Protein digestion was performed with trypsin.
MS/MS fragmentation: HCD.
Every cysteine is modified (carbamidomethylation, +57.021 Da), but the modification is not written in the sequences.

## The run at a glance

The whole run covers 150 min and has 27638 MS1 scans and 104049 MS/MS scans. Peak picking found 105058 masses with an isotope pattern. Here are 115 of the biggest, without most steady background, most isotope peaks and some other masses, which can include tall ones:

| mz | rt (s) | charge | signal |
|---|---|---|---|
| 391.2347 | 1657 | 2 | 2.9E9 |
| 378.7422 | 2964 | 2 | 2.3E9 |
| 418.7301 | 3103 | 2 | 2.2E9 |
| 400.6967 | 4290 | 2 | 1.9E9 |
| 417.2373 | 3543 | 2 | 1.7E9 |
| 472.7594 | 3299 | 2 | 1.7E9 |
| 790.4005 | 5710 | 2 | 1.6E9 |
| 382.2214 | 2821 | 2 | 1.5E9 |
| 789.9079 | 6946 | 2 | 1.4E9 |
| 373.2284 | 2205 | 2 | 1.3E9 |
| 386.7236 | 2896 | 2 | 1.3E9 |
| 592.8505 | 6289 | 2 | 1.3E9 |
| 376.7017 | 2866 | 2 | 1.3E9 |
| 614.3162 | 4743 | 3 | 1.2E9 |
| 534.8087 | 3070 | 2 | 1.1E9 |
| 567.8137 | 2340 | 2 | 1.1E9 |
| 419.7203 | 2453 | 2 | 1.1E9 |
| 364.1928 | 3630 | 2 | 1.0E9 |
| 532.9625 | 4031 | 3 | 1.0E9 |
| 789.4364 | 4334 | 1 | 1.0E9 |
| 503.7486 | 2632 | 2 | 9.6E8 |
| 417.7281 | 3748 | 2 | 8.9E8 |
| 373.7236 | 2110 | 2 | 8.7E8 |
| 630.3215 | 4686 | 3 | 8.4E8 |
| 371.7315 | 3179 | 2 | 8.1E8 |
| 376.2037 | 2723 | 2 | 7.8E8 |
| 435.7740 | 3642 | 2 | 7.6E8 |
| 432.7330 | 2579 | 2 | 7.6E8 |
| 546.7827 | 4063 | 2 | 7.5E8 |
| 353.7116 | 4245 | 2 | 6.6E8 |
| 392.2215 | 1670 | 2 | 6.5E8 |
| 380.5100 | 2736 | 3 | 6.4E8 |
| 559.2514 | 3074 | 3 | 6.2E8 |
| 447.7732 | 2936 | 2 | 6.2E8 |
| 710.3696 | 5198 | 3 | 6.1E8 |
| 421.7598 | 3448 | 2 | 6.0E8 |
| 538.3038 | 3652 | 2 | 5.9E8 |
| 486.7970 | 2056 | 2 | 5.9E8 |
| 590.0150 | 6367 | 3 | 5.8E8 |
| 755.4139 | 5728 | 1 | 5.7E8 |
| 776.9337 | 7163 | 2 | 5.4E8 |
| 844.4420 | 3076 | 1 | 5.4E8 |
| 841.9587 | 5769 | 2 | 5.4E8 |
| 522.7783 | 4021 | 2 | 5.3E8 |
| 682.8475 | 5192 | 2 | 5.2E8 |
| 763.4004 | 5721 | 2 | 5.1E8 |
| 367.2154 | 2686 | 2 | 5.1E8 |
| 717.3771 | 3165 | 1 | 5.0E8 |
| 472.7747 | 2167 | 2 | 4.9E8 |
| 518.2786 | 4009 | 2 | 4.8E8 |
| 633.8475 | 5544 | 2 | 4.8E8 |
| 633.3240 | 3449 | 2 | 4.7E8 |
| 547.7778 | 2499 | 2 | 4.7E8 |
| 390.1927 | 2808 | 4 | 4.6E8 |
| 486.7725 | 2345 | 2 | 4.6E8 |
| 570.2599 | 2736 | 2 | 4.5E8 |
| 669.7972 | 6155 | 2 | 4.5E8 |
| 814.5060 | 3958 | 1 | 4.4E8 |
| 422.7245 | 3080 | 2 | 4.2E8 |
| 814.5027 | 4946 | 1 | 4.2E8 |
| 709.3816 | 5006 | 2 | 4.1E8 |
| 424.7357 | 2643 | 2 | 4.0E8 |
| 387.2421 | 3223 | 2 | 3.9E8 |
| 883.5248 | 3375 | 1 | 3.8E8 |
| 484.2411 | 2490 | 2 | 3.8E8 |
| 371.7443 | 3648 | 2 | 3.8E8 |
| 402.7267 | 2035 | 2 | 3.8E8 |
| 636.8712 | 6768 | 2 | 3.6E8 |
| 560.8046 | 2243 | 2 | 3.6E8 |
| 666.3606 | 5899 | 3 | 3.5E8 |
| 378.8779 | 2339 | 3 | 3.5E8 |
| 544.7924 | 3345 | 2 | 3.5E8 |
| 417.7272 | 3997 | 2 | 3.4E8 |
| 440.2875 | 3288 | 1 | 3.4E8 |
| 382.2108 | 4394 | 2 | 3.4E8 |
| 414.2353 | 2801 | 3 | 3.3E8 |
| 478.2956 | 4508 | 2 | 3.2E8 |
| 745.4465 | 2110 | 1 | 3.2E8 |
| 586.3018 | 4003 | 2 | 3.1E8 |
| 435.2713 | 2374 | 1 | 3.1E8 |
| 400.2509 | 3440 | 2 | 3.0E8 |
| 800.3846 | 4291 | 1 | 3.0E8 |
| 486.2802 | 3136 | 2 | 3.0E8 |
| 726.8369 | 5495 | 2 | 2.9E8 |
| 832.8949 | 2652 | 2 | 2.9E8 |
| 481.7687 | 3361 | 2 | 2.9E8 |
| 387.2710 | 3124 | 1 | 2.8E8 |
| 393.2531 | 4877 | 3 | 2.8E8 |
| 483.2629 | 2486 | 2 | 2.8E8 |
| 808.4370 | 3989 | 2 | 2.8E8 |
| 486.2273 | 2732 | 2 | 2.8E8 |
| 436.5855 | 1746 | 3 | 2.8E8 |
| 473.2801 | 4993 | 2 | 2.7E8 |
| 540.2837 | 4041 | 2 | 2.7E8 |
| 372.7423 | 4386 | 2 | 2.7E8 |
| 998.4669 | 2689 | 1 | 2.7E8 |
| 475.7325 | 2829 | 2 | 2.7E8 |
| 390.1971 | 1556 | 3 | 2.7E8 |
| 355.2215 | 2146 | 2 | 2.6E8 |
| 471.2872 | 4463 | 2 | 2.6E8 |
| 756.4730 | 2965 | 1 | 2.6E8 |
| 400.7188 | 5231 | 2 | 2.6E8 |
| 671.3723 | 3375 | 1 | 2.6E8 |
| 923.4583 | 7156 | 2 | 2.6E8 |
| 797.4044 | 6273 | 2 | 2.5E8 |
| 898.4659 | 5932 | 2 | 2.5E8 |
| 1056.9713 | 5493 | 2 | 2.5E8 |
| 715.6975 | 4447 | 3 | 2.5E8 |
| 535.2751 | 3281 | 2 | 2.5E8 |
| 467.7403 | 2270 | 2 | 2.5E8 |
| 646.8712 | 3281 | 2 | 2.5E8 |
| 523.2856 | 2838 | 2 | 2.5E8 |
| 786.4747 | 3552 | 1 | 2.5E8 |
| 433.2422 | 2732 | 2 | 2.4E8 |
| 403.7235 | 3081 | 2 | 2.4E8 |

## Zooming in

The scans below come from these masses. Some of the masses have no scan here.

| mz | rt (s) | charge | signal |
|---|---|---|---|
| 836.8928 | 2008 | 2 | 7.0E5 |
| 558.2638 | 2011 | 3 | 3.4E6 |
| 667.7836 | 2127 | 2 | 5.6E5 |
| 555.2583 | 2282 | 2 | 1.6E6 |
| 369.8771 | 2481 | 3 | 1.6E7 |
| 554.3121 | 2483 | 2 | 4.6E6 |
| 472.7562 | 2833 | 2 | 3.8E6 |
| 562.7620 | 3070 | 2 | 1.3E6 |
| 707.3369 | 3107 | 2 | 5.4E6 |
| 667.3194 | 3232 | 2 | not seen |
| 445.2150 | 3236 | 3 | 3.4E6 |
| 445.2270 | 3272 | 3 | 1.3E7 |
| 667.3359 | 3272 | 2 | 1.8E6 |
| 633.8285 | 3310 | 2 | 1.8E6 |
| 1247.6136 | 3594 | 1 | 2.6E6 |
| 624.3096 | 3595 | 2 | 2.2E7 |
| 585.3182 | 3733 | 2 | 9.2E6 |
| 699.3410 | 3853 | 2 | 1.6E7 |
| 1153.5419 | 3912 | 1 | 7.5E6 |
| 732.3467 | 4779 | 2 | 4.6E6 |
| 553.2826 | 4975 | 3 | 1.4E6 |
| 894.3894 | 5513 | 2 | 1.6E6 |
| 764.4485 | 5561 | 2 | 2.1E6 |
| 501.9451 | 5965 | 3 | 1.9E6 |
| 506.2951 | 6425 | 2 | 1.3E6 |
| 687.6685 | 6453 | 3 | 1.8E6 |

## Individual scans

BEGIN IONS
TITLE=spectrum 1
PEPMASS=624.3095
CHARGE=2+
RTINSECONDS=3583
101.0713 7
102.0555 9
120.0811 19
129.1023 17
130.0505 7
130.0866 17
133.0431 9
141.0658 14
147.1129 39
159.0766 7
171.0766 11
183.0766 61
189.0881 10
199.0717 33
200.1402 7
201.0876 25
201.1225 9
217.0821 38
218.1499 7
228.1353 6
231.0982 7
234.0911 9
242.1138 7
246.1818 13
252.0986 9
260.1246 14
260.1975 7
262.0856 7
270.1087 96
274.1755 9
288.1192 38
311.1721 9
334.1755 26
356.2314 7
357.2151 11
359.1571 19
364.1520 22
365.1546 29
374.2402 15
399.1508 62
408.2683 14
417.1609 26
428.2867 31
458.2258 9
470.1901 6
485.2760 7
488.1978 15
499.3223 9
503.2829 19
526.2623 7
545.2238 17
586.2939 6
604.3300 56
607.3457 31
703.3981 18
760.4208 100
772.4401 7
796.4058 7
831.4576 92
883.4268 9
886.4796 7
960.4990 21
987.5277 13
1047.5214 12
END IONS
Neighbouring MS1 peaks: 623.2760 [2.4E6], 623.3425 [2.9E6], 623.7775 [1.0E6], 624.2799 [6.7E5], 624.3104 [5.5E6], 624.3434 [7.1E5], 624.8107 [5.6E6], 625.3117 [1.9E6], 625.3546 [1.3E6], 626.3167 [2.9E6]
Ions assigned:
ion	m/z
y1	147.1129
y2	246.1818
y3	374.2402
y4	503.2829
y5	604.3300
y6	703.3981
y7	760.4208
y8	831.4576
y9	960.4990
b1	130.0505
b2	201.0876
b3	288.1192
b4	417.1609
b5	488.1978
b6	545.2238
y1-H2O	129.1023
y1-NH3	130.0866
y3-H2O	356.2314
y3-NH3	357.2151
y4-H2O	485.2760
b2-H2O	183.0766
b3-H2O	270.1087
b4-H2O	399.1508
b5-H2O	470.1901
a1	102.0555
a3	260.1246
int(AS-H2O)	141.0658
int(AS)	159.0766
int(SE-CO)	189.0881
int(SE-H2O)	199.0717
int(QV-CO)	200.1402
int(VT)	201.1225
int(SE)	217.0821
int(QV)	228.1353
int(TE)	231.0982
int(TEQ)	359.1571
int(VTEQ)	458.2258
immonium Q	101.0713
Putative peptide: [+42.0106]-SASEAGVTEQVK
Reliability: near certain
Alternative assignments: none close

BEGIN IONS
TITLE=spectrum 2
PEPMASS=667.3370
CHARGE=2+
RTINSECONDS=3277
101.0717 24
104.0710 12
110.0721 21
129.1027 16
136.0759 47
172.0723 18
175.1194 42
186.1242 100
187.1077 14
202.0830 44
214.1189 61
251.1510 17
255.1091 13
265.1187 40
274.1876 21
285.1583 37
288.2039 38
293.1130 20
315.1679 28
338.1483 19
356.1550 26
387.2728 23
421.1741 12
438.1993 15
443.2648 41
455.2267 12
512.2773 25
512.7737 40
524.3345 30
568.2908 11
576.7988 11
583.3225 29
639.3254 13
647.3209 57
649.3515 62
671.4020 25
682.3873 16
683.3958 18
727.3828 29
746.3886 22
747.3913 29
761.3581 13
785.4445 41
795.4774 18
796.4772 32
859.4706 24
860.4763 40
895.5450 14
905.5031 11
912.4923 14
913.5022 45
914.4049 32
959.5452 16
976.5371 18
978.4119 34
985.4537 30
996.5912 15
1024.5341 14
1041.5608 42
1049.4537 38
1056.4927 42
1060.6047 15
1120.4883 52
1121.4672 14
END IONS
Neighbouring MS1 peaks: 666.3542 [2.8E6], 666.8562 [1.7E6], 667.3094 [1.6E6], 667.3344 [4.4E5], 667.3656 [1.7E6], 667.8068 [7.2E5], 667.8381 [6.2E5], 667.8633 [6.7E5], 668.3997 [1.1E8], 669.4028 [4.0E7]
Ions assigned:
ion	m/z
y1	175.1194
y2	274.1876
y3	387.2728
y4	524.3345
y5	671.4020
y6	785.4445
y7	913.5022
y8	1041.5608
b2	293.1130
b3	421.1741
y8-NH3	1024.5341
y8-NH3 2+	512.7737
y9-H2O 2+	576.7988
a2	265.1187
immonium Q	101.0717
immonium H	110.0721
immonium Y	136.0759
Putative peptide: YEQQNFHLVR
Reliability: near certain
Alternative assignments: none close

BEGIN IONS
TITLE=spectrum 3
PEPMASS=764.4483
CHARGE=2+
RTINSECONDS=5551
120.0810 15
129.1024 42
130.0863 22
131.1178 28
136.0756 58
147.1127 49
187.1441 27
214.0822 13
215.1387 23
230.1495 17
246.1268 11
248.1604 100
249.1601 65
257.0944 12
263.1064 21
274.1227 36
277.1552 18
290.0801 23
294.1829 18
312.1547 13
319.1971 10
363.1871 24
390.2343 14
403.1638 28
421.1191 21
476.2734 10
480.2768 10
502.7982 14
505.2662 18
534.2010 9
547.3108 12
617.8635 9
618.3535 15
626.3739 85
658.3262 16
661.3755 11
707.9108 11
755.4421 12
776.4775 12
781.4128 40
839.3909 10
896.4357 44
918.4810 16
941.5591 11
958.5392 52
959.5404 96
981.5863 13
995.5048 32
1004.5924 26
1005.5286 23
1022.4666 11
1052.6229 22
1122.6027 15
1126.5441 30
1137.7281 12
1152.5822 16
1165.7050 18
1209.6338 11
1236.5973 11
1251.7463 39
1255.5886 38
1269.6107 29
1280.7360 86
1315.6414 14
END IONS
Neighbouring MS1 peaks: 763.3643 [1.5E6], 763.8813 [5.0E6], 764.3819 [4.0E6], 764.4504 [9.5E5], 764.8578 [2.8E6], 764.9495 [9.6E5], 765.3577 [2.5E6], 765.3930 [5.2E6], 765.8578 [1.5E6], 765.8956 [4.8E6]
Ions assigned:
ion	m/z
y1	147.1127
y2	248.1604
y3	363.1871
y4	476.2734
y5	547.3108
y9	941.5591
y12	1251.7463
y12 2+	626.3739
y13 2+	707.9108
b2	277.1552
b9	981.5863
b10	1052.6229
b11	1165.7050
b12	1280.7360
y1-H2O	129.1024
y1-NH3	130.0863
y2-H2O	230.1495
y12-NH3 2+	617.8635
b7-H2O 2+	390.2343
a2	249.1601
precursor-H2O 2+	755.4421
immonium Y	136.0756
Putative peptide: LYPGRPLAIALDTK
Reliability: near certain
Alternative assignments: none close

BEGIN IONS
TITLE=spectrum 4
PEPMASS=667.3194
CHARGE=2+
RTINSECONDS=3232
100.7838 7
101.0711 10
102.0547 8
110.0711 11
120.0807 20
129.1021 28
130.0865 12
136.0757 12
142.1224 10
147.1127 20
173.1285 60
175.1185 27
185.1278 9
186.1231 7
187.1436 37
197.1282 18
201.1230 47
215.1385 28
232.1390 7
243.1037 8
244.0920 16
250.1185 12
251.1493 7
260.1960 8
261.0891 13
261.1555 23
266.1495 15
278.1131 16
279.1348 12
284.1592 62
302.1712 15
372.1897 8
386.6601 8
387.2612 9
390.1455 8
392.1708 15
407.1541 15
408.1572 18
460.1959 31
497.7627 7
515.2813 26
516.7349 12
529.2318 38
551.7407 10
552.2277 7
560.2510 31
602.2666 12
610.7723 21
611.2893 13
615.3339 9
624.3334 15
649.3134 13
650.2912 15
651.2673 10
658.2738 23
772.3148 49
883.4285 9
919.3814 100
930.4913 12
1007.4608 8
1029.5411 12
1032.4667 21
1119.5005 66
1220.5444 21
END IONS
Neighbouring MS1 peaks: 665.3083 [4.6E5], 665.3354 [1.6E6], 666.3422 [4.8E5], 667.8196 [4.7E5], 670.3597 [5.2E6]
Ions assigned:
ion	m/z
y1	175.1185
y2	232.1390
y3	392.1708
y4	529.2318
y5	658.2738
y6	772.3148
y6 2+	386.6601
y7	919.3814
y7 2+	460.1959
y8	1032.4667
y8 2+	516.7349
y9	1119.5005
y9 2+	560.2510
y10	1220.5444
y10 2+	610.7723
b2	215.1385
b3	302.1712
y9-NH3 2+	551.7407
y10-NH3 2+	602.2666
b2-H2O	197.1282
b3-H2O	284.1592
a2	187.1436
int(SI-CO)	173.1285
int(SI)	201.1230
int(NE)	244.0920
immonium E	102.0547
immonium H	110.0711
immonium F	120.0807
Putative peptide: ITSIFNEHCGR
Reliability: near certain
Alternative assignments: none close

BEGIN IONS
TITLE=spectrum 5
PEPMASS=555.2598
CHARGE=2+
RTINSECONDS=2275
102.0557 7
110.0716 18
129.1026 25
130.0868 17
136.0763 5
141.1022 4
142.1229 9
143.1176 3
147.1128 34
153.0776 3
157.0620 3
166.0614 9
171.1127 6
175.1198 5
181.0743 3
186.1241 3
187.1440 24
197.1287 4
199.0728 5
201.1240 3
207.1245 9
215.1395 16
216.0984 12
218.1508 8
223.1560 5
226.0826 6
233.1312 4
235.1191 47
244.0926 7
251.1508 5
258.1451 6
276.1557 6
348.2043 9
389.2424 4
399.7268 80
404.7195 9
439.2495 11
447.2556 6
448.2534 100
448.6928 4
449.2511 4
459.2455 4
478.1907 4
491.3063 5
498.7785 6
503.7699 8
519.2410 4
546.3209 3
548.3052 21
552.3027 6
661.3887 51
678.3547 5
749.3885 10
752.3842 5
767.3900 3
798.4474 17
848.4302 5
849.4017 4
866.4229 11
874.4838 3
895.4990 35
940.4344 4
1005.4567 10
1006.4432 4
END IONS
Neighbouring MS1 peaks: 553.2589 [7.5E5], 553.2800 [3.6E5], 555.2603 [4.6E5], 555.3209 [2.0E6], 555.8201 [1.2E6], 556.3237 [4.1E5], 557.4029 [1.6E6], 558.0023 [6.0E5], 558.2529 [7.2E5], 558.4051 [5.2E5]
Ions assigned:
ion	m/z
y1	147.1128
y2	276.1557
y3	389.2424
y4	552.3027
y6	752.3842
y7	866.4229
b2	244.0926
y1-H2O	129.1026
y1-NH3	130.0868
y2-H2O	258.1451
y7-NH3	849.4017
b2-H2O	226.0826
a2	216.0984
immonium E	102.0557
immonium Y	136.0763
Putative peptide: NENAEYIEK
Reliability: near certain
Alternative assignments: none close

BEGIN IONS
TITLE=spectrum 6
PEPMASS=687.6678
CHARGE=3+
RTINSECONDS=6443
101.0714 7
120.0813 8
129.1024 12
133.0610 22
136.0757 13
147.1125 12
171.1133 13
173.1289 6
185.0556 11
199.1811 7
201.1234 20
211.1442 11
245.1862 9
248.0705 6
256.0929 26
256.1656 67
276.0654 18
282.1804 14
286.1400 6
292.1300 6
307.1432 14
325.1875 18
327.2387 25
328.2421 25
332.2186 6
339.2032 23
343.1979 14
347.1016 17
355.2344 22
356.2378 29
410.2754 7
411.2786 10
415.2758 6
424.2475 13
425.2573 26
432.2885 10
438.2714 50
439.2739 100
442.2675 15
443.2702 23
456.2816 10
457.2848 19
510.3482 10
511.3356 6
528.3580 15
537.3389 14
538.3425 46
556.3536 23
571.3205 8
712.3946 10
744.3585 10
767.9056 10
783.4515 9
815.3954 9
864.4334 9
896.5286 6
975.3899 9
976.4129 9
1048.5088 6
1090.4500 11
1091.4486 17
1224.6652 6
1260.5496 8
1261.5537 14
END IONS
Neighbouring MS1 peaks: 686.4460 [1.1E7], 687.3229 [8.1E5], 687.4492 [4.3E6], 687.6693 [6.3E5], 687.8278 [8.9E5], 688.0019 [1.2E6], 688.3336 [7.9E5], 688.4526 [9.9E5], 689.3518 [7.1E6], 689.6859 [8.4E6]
Ions assigned:
ion	m/z
y1	147.1125
y2	307.1432
y6	783.4515
y7	896.5286
y10	1224.6652
y12 2+	712.3946
b2	276.0654
b3	347.1016
y1-H2O	129.1024
y13-NH3 2+	767.9056
b11-H2O	1260.5496
a2	248.0705
immonium Q	101.0714
immonium Y	136.0757
Putative peptide: DCAYQAQEQAIHLLLCK
Reliability: very likely
Alternative assignments: none close

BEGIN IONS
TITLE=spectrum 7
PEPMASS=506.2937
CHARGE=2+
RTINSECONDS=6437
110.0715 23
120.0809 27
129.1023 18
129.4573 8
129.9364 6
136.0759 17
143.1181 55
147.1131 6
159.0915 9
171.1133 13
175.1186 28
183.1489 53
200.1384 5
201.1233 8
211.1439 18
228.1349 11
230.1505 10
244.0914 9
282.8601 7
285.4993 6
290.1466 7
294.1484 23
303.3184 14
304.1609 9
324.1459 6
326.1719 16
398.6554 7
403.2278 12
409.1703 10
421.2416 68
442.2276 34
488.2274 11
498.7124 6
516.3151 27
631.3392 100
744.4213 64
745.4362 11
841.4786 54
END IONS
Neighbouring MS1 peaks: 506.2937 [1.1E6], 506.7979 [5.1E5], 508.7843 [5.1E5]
Ions assigned:
ion	m/z
y1	175.1186
y2	290.1466
y3	403.2278
y4	516.3151
y5	631.3392
y6	744.4213
y7	841.4786
y7 2+	421.2416
b2	171.1133
a2	143.1181
int(LP-CO)	183.1489
int(LP)	211.1439
int(PLD)	326.1719
Putative peptide: GLPLDLLDR
Reliability: very likely
Alternative assignments: none close

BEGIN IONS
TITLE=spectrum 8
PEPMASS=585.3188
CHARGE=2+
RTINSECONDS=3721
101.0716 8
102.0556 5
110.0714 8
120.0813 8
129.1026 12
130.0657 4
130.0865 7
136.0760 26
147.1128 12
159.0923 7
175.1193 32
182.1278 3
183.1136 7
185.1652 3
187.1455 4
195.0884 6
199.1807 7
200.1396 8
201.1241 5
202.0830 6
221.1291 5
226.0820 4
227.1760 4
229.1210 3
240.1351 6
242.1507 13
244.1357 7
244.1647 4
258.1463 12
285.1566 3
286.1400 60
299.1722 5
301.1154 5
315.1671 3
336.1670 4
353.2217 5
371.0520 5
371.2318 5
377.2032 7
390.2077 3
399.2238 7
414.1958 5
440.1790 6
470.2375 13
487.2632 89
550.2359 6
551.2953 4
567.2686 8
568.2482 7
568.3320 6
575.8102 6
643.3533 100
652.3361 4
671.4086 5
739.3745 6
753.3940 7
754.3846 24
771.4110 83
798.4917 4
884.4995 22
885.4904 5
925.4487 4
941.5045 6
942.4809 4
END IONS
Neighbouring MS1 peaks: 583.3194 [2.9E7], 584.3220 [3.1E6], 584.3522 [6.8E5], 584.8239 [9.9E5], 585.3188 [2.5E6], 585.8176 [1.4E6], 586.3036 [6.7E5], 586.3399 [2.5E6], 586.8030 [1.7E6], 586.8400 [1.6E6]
Ions assigned:
ion	m/z
y1	175.1193
y3	390.2077
y4	487.2632
y6	643.3533
y7	771.4110
y8	884.4995
b3	286.1400
b4	399.2238
y4-NH3	470.2375
y5-NH3 2+	285.1566
y7-H2O	753.3940
y7-NH3	754.3846
y7-H2O 2+	377.2032
a3	258.1463
a4	371.2318
int(II-CO)	199.1807
int(II)	227.1760
int(IQ)	242.1507
int(IQG)	299.1722
immonium Q	101.0716
Putative peptide: GDIIQGVPSQR
Reliability: near certain
Alternative assignments: none close

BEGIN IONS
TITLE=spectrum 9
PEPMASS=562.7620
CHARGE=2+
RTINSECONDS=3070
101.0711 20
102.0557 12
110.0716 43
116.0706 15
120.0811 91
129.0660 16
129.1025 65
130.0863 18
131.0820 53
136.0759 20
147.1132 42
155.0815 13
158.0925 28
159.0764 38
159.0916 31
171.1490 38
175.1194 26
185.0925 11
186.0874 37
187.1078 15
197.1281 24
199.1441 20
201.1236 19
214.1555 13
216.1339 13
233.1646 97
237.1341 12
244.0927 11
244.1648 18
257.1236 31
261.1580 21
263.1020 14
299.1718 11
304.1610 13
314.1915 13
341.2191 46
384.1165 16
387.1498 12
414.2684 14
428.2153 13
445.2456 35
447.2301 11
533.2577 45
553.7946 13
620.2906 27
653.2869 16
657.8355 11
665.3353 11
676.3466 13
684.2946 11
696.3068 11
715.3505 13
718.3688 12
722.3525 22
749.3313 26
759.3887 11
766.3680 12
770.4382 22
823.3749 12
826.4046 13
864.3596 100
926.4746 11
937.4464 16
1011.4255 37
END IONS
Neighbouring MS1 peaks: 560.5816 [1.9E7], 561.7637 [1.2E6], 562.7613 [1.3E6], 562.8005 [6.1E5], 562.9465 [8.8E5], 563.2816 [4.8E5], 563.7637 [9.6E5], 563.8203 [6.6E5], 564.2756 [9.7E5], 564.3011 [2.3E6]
Ions assigned:
ion	m/z
y1	147.1132
y5	533.2577
y6	620.2906
y7	749.3313
y8	864.3596
y9	1011.4255
b2	261.1580
y1-H2O	129.1025
y1-NH3	130.0863
a2	233.1646
int(PSSD)	387.1498
immonium E	102.0557
immonium F	120.0811
Putative peptide: LFDESPSSDK
Reliability: near certain
Alternative assignments: none close

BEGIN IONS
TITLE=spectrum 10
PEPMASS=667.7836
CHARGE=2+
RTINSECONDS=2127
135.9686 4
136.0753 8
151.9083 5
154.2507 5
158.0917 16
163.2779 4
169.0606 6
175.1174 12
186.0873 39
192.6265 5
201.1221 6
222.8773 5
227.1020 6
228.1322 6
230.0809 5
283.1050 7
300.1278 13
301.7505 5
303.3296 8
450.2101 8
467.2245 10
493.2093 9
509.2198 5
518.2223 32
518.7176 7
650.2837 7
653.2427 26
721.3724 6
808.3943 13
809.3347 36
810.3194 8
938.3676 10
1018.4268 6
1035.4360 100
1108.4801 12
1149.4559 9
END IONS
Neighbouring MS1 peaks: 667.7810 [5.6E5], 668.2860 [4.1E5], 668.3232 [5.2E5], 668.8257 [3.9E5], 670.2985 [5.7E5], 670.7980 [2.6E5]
Ions assigned:
ion	m/z
y1	175.1174
y4	493.2093
y5	653.2427
y7	809.3347
y8	938.3676
y9	1035.4360
y9 2+	518.2223
y10	1149.4559
b2	186.0873
b3	300.1278
y9-NH3	1018.4268
y9-H2O 2+	509.2198
b2-NH3	169.0606
b3-NH3	283.1050
a2	158.0917
int(PE)	227.1020
Putative peptide: NANPEGVCTCGR
Reliability: near certain
Alternative assignments: none close

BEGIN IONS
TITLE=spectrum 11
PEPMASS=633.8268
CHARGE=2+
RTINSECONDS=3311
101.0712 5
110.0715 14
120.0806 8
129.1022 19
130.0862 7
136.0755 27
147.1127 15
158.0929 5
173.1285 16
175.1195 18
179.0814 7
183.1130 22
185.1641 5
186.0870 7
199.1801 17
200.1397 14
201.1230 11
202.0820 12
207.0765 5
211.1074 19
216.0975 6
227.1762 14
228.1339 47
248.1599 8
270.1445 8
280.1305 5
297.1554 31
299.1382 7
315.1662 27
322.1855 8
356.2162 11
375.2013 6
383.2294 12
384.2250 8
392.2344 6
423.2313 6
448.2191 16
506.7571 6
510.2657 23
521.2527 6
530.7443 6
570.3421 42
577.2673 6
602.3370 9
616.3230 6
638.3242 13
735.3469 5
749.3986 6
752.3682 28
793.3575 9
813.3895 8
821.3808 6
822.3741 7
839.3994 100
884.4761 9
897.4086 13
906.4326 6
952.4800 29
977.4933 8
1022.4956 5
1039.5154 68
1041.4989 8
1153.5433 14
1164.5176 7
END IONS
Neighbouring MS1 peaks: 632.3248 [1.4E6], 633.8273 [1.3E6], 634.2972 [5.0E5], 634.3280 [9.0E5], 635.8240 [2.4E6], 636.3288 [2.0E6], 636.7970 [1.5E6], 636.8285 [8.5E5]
Ions assigned:
ion	m/z
y1	175.1195
y2	322.1855
y3	423.2313
y4	510.2657
y5	638.3242
y6	752.3682
y7	839.3994
y8	952.4800
y9	1039.5154
b2	228.1339
b3	315.1662
y1-NH3	158.0929
y6-NH3	735.3469
y7-H2O	821.3808
y7-NH3	822.3741
y9-NH3	1022.4956
b2-NH3	211.1074
b3-H2O	297.1554
a2	200.1397
int(SL-CO)	173.1285
int(SL-H2O)	183.1130
int(SL)	201.1230
int(NS)	202.0820
int(QS)	216.0975
immonium Q	101.0712
immonium F	120.0806
Putative peptide: LNSLSNQSTFR
Reliability: near certain
Alternative assignments: none close

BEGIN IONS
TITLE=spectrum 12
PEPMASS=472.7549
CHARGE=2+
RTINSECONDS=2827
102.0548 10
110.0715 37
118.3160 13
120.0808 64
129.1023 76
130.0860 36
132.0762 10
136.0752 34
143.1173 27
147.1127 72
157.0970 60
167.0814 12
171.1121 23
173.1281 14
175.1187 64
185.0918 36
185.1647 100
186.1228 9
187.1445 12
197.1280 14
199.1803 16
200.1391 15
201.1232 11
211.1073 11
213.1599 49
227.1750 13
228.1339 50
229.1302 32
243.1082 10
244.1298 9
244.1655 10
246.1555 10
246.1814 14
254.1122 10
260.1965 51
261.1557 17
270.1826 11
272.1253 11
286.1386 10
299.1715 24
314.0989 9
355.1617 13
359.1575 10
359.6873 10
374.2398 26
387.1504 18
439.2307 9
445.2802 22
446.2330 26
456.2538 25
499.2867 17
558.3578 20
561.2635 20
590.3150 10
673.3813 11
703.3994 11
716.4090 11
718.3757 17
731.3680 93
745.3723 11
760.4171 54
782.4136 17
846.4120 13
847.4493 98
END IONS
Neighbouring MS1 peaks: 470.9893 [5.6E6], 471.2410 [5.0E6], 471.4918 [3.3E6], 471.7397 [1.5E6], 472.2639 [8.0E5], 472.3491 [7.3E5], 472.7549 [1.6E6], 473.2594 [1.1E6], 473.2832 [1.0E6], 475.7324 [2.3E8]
Ions assigned:
ion	m/z
y1	147.1127
y2	260.1965
y3	374.2398
y4	445.2802
y5	558.3578
y6	673.3813
y7	760.4171
y8	847.4493
b2	185.0918
b3	272.1253
b4	387.1504
y1-H2O	129.1023
y1-NH3	130.0860
b2-H2O	167.0814
b3-H2O	254.1122
a2	157.0970
a3	244.1298
a4	359.1575
int(IAN)	299.1715
Putative peptide: PSSDIANLK
Reliability: near certain
Alternative assignments: none close

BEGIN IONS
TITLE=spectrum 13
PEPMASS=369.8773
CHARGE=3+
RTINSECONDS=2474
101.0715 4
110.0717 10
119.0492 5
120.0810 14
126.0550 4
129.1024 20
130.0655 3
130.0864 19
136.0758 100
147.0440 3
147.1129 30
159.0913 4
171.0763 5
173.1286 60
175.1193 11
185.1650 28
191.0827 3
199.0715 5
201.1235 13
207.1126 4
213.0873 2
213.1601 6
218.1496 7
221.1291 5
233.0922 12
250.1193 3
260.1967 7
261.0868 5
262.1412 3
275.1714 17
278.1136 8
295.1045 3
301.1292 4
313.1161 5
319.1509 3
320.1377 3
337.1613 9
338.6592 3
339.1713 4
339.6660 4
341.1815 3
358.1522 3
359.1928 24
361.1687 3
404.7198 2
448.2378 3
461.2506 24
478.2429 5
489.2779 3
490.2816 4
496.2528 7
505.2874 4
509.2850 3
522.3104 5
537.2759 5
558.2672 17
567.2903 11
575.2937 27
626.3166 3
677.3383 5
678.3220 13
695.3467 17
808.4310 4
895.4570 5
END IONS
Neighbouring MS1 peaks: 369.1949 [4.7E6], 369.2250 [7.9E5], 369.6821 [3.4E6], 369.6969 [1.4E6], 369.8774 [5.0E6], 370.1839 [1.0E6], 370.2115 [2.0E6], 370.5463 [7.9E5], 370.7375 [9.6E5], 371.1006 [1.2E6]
Ions assigned:
ion	m/z
y1	147.1129
y2	262.1412
y3	359.1928
y4	496.2528
y5	567.2903
y6	695.3467
y7	808.4310
y7 2+	404.7198
y8	895.4570
y8 2+	448.2378
b2	213.1601
y1-H2O	129.1024
y1-NH3	130.0864
y3-H2O	341.1815
y4-H2O	478.2429
y6-H2O	677.3383
y6-NH3	678.3220
y6-H2O 2+	339.1713
y6-NH3 2+	339.6660
a2	185.1650
int(QAH)	337.1613
immonium Q	101.0715
immonium H	110.0717
Putative peptide: VLSIQAHPDK
Reliability: near certain
Alternative assignments: none close

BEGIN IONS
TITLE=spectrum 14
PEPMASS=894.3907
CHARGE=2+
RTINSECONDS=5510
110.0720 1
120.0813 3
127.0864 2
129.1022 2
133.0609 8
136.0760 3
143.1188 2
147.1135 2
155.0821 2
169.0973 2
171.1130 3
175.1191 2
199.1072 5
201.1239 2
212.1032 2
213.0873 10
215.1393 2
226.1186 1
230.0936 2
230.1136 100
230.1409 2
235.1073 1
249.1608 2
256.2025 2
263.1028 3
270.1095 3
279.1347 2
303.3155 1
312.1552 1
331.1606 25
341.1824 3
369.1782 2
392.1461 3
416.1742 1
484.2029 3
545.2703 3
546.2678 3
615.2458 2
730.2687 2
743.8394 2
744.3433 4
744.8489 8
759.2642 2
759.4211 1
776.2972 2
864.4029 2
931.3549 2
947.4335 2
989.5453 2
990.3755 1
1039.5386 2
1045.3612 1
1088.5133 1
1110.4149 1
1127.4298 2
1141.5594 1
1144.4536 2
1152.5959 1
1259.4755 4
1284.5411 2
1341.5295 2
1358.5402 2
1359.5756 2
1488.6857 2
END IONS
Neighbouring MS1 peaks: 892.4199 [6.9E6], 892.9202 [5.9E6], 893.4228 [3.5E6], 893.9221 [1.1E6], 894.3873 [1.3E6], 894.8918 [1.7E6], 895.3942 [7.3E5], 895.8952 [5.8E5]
Ions assigned:
ion	m/z
y1	133.0609
y2	230.1136
y3	331.1606
b2	155.0821
b3	270.1095
b4	369.1782
b5	484.2029
b6	615.2458
b7	730.2687
b9	931.3549
b11	1144.4536
b12	1259.4755
b13	1358.5402
y2-H2O	212.1032
y2-NH3	213.0873
b11-NH3	1127.4298
b13-NH3	1341.5295
a2	127.0864
a4	341.1824
int(TP-CO)	171.1130
int(TP)	199.1072
int(VT)	201.1239
int(PDV)	312.1552
Putative peptide: GPDVDMDNSNVDVVTPN
Reliability: near certain
Alternative assignments: none close

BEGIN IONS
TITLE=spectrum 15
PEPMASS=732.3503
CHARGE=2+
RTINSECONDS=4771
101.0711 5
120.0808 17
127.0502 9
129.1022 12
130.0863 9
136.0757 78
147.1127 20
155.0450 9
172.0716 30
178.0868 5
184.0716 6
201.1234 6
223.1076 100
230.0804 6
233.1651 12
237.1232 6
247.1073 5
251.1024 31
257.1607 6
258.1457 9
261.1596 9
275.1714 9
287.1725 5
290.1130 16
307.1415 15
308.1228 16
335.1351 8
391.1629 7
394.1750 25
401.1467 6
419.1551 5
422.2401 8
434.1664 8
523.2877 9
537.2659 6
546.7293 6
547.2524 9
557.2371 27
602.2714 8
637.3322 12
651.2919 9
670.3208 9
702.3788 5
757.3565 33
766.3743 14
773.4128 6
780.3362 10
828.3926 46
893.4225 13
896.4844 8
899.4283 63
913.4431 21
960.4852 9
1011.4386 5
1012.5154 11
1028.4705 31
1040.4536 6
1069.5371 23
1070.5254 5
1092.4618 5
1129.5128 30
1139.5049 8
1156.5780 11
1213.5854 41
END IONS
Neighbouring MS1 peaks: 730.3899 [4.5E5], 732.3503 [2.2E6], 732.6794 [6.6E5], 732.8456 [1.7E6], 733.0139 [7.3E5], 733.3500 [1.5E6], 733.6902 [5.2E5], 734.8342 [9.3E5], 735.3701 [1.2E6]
Ions assigned:
ion	m/z
y1	147.1127
y2	307.1415
y3	394.1750
y4	557.2371
y5	670.3208
y6	757.3565
y7	828.3926
y8	899.4283
y9	1012.5154
y10	1069.5371
y11	1156.5780
y12	1213.5854
b2	251.1024
b3	308.1228
b11	1070.5254
y1-H2O	129.1022
y1-NH3	130.0863
b3-H2O	290.1130
b5-H2O	434.1664
b6-H2O	547.2524
a2	223.1076
int(SL)	201.1234
int(SGL)	258.1457
immonium Y	136.0757
Putative peptide: SYGSGLAASLYSCK
Reliability: near certain
Alternative assignments: none close

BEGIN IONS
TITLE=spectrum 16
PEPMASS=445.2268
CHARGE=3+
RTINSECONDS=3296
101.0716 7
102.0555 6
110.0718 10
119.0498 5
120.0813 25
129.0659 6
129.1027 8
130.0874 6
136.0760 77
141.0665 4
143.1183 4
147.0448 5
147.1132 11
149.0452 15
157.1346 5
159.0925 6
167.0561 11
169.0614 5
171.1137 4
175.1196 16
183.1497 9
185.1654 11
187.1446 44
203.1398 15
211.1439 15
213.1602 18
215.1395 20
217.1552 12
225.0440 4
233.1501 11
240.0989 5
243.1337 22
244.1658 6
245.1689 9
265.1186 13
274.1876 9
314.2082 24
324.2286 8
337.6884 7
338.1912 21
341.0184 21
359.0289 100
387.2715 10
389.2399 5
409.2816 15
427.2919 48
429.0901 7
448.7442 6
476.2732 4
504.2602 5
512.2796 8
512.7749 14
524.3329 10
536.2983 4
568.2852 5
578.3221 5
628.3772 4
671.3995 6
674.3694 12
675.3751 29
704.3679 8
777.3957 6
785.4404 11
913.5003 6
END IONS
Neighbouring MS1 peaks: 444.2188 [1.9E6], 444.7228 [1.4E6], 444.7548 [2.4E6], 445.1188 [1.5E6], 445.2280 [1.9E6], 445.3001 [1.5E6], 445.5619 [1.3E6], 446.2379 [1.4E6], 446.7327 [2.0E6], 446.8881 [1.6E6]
Same neutral mass as scan 2, at another charge and at about the same time. Recurring here: that scan's y1, y2, y3, y4, y5, y6 and y7.
Ions assigned:
ion	m/z
y1	175.1196
y2	274.1876
y3	387.2715
y4	524.3329
y5	671.3995
y6	785.4404
y7	913.5003
y7-NH3 2+	448.7442
y8-NH3 2+	512.7749
a2	265.1186
immonium Q	101.0716
immonium E	102.0555
immonium H	110.0718
immonium F	120.0813
immonium Y	136.0760
Putative peptide: YEQQNFHLVR
Reliability: near certain
Alternative assignments: none close

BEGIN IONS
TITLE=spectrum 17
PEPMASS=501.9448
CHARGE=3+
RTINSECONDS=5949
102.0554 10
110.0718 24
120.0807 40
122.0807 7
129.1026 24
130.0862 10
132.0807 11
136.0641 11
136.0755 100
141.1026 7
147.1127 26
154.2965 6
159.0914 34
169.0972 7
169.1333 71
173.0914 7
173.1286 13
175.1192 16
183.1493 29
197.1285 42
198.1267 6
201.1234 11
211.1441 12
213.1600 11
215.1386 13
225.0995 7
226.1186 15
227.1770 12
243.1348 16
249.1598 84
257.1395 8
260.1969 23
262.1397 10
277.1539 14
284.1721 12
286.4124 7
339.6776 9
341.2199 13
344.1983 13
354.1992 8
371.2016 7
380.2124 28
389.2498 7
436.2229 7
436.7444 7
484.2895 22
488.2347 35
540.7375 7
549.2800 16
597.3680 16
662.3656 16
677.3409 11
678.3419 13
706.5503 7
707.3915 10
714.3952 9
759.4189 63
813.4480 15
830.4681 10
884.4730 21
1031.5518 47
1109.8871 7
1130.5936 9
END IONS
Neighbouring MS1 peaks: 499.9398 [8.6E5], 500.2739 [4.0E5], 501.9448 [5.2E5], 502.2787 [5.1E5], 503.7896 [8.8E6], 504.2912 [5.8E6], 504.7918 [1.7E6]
Ions assigned:
ion	m/z
y1	147.1127
y2	284.1721
y3	371.2016
y4	484.2895
y5	597.3680
y7	813.4480
y8	884.4730
y9	1031.5518
b2	277.1539
y1-H2O	129.1026
y1-NH3	130.0862
y12-NH3 2+	662.3656
a2	249.1598
int(PVF)	344.1983
immonium E	102.0554
immonium H	110.0718
immonium F	120.0807
immonium Y	136.0755
Putative peptide: YIPVFASEILSHK
Reliability: near certain
Alternative assignments: none close

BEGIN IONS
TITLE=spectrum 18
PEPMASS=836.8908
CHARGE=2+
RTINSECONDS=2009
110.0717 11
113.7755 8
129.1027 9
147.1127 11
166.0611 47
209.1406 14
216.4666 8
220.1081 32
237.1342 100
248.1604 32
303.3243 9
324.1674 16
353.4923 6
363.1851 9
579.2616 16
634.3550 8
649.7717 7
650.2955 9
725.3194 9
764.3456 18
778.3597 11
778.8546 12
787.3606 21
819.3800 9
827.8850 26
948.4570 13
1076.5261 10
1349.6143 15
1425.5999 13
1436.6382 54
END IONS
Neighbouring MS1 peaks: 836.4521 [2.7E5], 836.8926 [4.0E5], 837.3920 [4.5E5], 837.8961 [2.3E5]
Ions assigned:
ion	m/z
y1	147.1127
y2	248.1604
y3	363.1851
y5	579.2616
y6	650.2955
y7	764.3456
y9	948.4570
y10	1076.5261
y13	1349.6143
y14	1436.6382
y15 2+	787.3606
b2	237.1342
b3	324.1674
b7	725.3194
b14	1425.5999
y1-H2O	129.1027
y15-H2O 2+	778.3597
y15-NH3 2+	778.8546
a2	209.1406
precursor-H2O 2+	827.8850
immonium H	110.0717
Putative peptide: VHSGSEQLANASEDTK
Reliability: near certain
Alternative assignments: none close

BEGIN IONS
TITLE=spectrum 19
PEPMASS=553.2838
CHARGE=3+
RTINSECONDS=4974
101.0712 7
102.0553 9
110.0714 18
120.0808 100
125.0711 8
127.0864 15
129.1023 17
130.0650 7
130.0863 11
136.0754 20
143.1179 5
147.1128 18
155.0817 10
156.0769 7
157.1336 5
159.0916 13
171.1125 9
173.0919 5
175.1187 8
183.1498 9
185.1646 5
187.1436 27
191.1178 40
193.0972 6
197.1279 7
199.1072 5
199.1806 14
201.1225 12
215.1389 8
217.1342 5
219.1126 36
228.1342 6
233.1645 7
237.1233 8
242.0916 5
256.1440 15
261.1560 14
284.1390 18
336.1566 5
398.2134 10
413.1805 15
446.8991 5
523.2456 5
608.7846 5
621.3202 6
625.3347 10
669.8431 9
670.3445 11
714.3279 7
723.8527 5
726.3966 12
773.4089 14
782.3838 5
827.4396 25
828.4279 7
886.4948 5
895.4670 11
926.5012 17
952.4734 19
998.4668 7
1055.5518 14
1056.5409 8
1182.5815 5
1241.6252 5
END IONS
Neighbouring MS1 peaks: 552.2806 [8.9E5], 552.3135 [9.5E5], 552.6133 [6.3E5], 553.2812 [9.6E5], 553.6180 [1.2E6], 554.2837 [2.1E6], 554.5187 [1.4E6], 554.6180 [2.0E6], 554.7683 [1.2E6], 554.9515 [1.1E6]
Ions assigned:
ion	m/z
y1	147.1128
y2	261.1560
y3	398.2134
y5	625.3347
y6	726.3966
y7	827.4396
y8	926.5012
y9	1055.5518
y10	1241.6252
y10 2+	621.3202
y11 2+	669.8431
y11 3+	446.8991
b2	219.1126
y1-H2O	129.1023
y1-NH3	130.0863
b6-H2O	714.3279
a2	191.1178
int(AT-H2O)	155.0817
int(TP-CO)	171.1125
int(AT)	173.0919
int(TP)	199.1072
int(VT)	201.1225
int(NL)	228.1342
int(PW-CO)	256.1440
int(PW)	284.1390
int(PWE)	413.1805
immonium E	102.0553
immonium H	110.0714
immonium F	120.0808
immonium W	159.0916
y11 2+ isotope	670.3445
Putative peptide: FATPWEVTTNLHNK
Reliability: near certain
Alternative assignments: none close

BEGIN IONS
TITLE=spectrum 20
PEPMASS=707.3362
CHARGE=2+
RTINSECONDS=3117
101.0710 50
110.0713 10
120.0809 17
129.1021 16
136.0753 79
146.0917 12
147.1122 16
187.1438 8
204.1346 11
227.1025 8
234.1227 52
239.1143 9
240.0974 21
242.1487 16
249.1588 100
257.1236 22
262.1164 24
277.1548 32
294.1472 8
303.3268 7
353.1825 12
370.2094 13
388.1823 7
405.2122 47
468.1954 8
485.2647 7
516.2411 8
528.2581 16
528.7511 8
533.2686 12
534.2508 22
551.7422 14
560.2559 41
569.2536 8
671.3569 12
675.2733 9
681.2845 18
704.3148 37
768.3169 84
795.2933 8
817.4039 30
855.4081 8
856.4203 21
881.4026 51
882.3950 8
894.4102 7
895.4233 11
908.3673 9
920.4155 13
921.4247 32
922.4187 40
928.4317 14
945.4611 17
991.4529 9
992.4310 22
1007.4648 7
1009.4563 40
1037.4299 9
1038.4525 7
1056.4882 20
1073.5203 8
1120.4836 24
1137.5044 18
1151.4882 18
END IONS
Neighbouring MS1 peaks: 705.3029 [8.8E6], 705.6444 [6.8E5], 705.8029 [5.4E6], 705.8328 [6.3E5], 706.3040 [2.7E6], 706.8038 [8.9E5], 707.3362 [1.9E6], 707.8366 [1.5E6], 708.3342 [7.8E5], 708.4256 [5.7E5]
Ions assigned:
ion	m/z
y1	147.1122
y2	204.1346
y5	534.2508
y6	681.2845
y7	768.3169
y8	881.4026
y10	1137.5044
y10 2+	569.2536
b2	277.1548
b3	405.2122
b4	533.2686
b8	1009.4563
y1-H2O	129.1021
y7-CH4SO	704.3148
y8-CH4SO	817.4039
y9-CH4SO	945.4611
y10-CH4SO	1073.5203
y10-NH3	1120.4836
y10-H2O 2+	560.2559
b3-NH3	388.1823
b4-NH3	516.2411
b8-H2O	991.4529
b8-NH3	992.4310
a2	249.1588
int(LQ)	242.1487
int(QQ)	257.1236
int(LQQ)	370.2094
immonium Q	101.0710
immonium Y	136.0753
Putative peptide: YLQQLSM[+15.9949]ESNGK
Reliability: near certain
Alternative assignments: none close

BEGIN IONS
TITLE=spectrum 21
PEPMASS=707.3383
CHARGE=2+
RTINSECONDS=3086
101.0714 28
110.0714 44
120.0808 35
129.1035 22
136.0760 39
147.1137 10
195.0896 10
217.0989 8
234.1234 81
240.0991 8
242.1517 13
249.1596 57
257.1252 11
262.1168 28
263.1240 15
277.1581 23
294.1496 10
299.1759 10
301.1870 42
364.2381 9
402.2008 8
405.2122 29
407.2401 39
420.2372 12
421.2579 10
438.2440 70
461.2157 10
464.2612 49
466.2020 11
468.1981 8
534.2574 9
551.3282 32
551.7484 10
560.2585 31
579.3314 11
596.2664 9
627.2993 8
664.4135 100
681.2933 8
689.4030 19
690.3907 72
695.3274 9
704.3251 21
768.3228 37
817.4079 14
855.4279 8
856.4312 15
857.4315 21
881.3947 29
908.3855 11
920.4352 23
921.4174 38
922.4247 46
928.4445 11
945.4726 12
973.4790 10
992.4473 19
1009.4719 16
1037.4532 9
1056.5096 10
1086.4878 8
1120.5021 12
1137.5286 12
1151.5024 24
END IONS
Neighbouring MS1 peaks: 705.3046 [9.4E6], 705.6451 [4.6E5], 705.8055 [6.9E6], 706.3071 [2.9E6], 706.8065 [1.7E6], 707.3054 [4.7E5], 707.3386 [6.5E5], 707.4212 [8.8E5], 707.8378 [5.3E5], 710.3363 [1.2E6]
The same precursor as scan 20. Shared peaks include scan 20's b3, b8, y1, y5, y6, y7, y8 and y10.
Ions assigned:
ion	m/z
y1	147.1137
y5	534.2574
y6	681.2933
y7	768.3228
y8	881.3947
y10	1137.5286
b2	277.1581
b3	405.2122
b8	1009.4719
y1-H2O	129.1035
y7-CH4SO	704.3251
y8-CH4SO	817.4079
y9-CH4SO	945.4726
y10-NH3	1120.5021
y10-H2O 2+	560.2585
b8-NH3	992.4473
a2	249.1596
immonium Q	101.0714
immonium Y	136.0760
Putative peptide: YLQQLSM[+15.9949]ESNGK
Reliability: near certain
Alternative assignments: none close

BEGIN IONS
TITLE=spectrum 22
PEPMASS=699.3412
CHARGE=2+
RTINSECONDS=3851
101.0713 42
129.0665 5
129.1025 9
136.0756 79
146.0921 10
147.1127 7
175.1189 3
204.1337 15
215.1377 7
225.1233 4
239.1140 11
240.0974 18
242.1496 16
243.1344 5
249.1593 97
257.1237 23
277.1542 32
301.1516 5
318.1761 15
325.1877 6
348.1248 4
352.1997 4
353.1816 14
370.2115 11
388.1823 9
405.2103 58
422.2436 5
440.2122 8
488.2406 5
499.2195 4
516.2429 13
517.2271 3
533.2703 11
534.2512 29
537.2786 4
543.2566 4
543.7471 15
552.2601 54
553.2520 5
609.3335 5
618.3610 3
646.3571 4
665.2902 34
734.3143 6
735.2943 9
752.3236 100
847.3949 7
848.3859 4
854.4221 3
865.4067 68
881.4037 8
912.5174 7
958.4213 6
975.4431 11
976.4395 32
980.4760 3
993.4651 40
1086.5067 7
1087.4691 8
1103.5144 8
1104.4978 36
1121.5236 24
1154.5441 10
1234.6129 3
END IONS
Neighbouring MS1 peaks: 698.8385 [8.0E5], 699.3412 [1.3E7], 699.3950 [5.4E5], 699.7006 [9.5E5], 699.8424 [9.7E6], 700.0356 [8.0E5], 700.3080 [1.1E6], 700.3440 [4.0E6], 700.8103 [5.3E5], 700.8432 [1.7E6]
Relative to scan 20, this peptide measures about 15.99 Da lighter. Recurring here: that scan's b2, b3, b4, y1, y2 and y5. Moved by the same mass: scan 20's b8 to 993.4651, y6 to 665.2902, y7 to 752.3236, y8 to 865.4067, y10 to 1121.5236.
Ions assigned:
ion	m/z
y1	147.1127
y2	204.1337
y3	318.1761
y5	534.2512
y6	665.2902
y7	752.3236
y8	865.4067
y10	1121.5236
y11	1234.6129
b2	277.1542
b3	405.2103
b4	533.2703
b5	646.3571
b8	993.4651
y1-H2O	129.1025
y3-NH3	301.1516
y5-NH3	517.2271
y7-H2O	734.3143
y7-NH3	735.2943
y8-NH3	848.3859
y10-H2O	1103.5144
y10-NH3	1104.4978
y10-H2O 2+	552.2601
b3-NH3	388.1823
b4-NH3	516.2429
b7-NH3	847.3949
b8-NH3	976.4395
a2	249.1593
a5	618.3610
int(LQ)	242.1496
int(QQ)	257.1237
int(SME)	348.1248
immonium Q	101.0713
immonium Y	136.0756
Putative peptide: YLQQLSMESNGK
Reliability: near certain
Alternative assignments: none close

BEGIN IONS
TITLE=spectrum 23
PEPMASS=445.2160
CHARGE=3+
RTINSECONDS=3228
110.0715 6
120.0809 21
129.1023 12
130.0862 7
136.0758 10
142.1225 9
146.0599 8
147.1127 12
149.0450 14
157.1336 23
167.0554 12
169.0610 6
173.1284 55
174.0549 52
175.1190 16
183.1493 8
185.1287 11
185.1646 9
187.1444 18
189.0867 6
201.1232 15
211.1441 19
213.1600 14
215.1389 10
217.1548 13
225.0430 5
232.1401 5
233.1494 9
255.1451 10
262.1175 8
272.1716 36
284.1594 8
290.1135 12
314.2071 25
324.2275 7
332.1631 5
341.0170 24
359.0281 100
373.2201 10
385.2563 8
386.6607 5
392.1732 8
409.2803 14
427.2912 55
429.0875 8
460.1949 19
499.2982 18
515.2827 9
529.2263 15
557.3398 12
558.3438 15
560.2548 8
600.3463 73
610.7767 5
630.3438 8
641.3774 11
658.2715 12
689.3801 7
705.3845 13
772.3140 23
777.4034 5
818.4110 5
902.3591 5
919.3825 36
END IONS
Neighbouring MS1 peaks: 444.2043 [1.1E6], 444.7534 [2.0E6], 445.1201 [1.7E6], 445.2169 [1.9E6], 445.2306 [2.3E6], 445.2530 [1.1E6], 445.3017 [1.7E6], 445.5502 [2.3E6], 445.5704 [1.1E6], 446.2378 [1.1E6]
The same neutral mass as scan 4, at another charge and at about the same time. Shared peaks include scan 4's y4, y5, y6, y6 2+, y7, y7 2+, y9 2+ and y10 2+.
Ions assigned:
ion	m/z
y1	175.1190
y2	232.1401
y3	392.1732
y4	529.2263
y5	658.2715
y6	772.3140
y6 2+	386.6607
y7	919.3825
y7 2+	460.1949
y9 2+	560.2548
y10 2+	610.7767
b2	215.1389
y7-NH3	902.3591
b3-H2O	284.1594
a2	187.1444
immonium H	110.0715
immonium F	120.0809
Putative peptide: ITSIFNEHCGR
Reliability: near certain
Alternative assignments: none close

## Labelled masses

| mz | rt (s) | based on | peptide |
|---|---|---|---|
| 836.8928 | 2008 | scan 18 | VHSGSEQLANASEDTK |
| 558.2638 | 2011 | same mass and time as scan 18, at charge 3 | VHSGSEQLANASEDTK |
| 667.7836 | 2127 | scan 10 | NANPEGVCTCGR |
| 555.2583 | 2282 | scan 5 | NENAEYIEK |
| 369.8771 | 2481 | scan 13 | VLSIQAHPDK |
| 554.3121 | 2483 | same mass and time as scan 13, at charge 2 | VLSIQAHPDK |
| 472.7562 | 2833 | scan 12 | PSSDIANLK |
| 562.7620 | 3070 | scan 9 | LFDESPSSDK |
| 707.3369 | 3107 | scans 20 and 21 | YLQQLSM[+15.9949]ESNGK |
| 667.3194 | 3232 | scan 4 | ITSIFNEHCGR |
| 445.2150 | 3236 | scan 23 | ITSIFNEHCGR |
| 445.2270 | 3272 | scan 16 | YEQQNFHLVR |
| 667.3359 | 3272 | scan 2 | YEQQNFHLVR |
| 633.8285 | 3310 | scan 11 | LNSLSNQSTFR |
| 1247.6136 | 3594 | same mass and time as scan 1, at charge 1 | [+42.0106]-SASEAGVTEQVK |
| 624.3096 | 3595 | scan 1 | [+42.0106]-SASEAGVTEQVK |
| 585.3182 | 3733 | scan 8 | GDIIQGVPSQR |
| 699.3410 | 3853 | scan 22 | YLQQLSMESNGK |
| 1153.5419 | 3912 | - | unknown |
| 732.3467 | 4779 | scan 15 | SYGSGLAASLYSCK |
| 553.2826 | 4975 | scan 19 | FATPWEVTTNLHNK |
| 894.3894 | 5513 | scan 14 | GPDVDMDNSNVDVVTPN |
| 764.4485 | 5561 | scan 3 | LYPGRPLAIALDTK |
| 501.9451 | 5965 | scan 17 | YIPVFASEILSHK |
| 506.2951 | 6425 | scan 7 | GLPLDLLDR |
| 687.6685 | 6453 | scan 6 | DCAYQAQEQAIHLLLCK |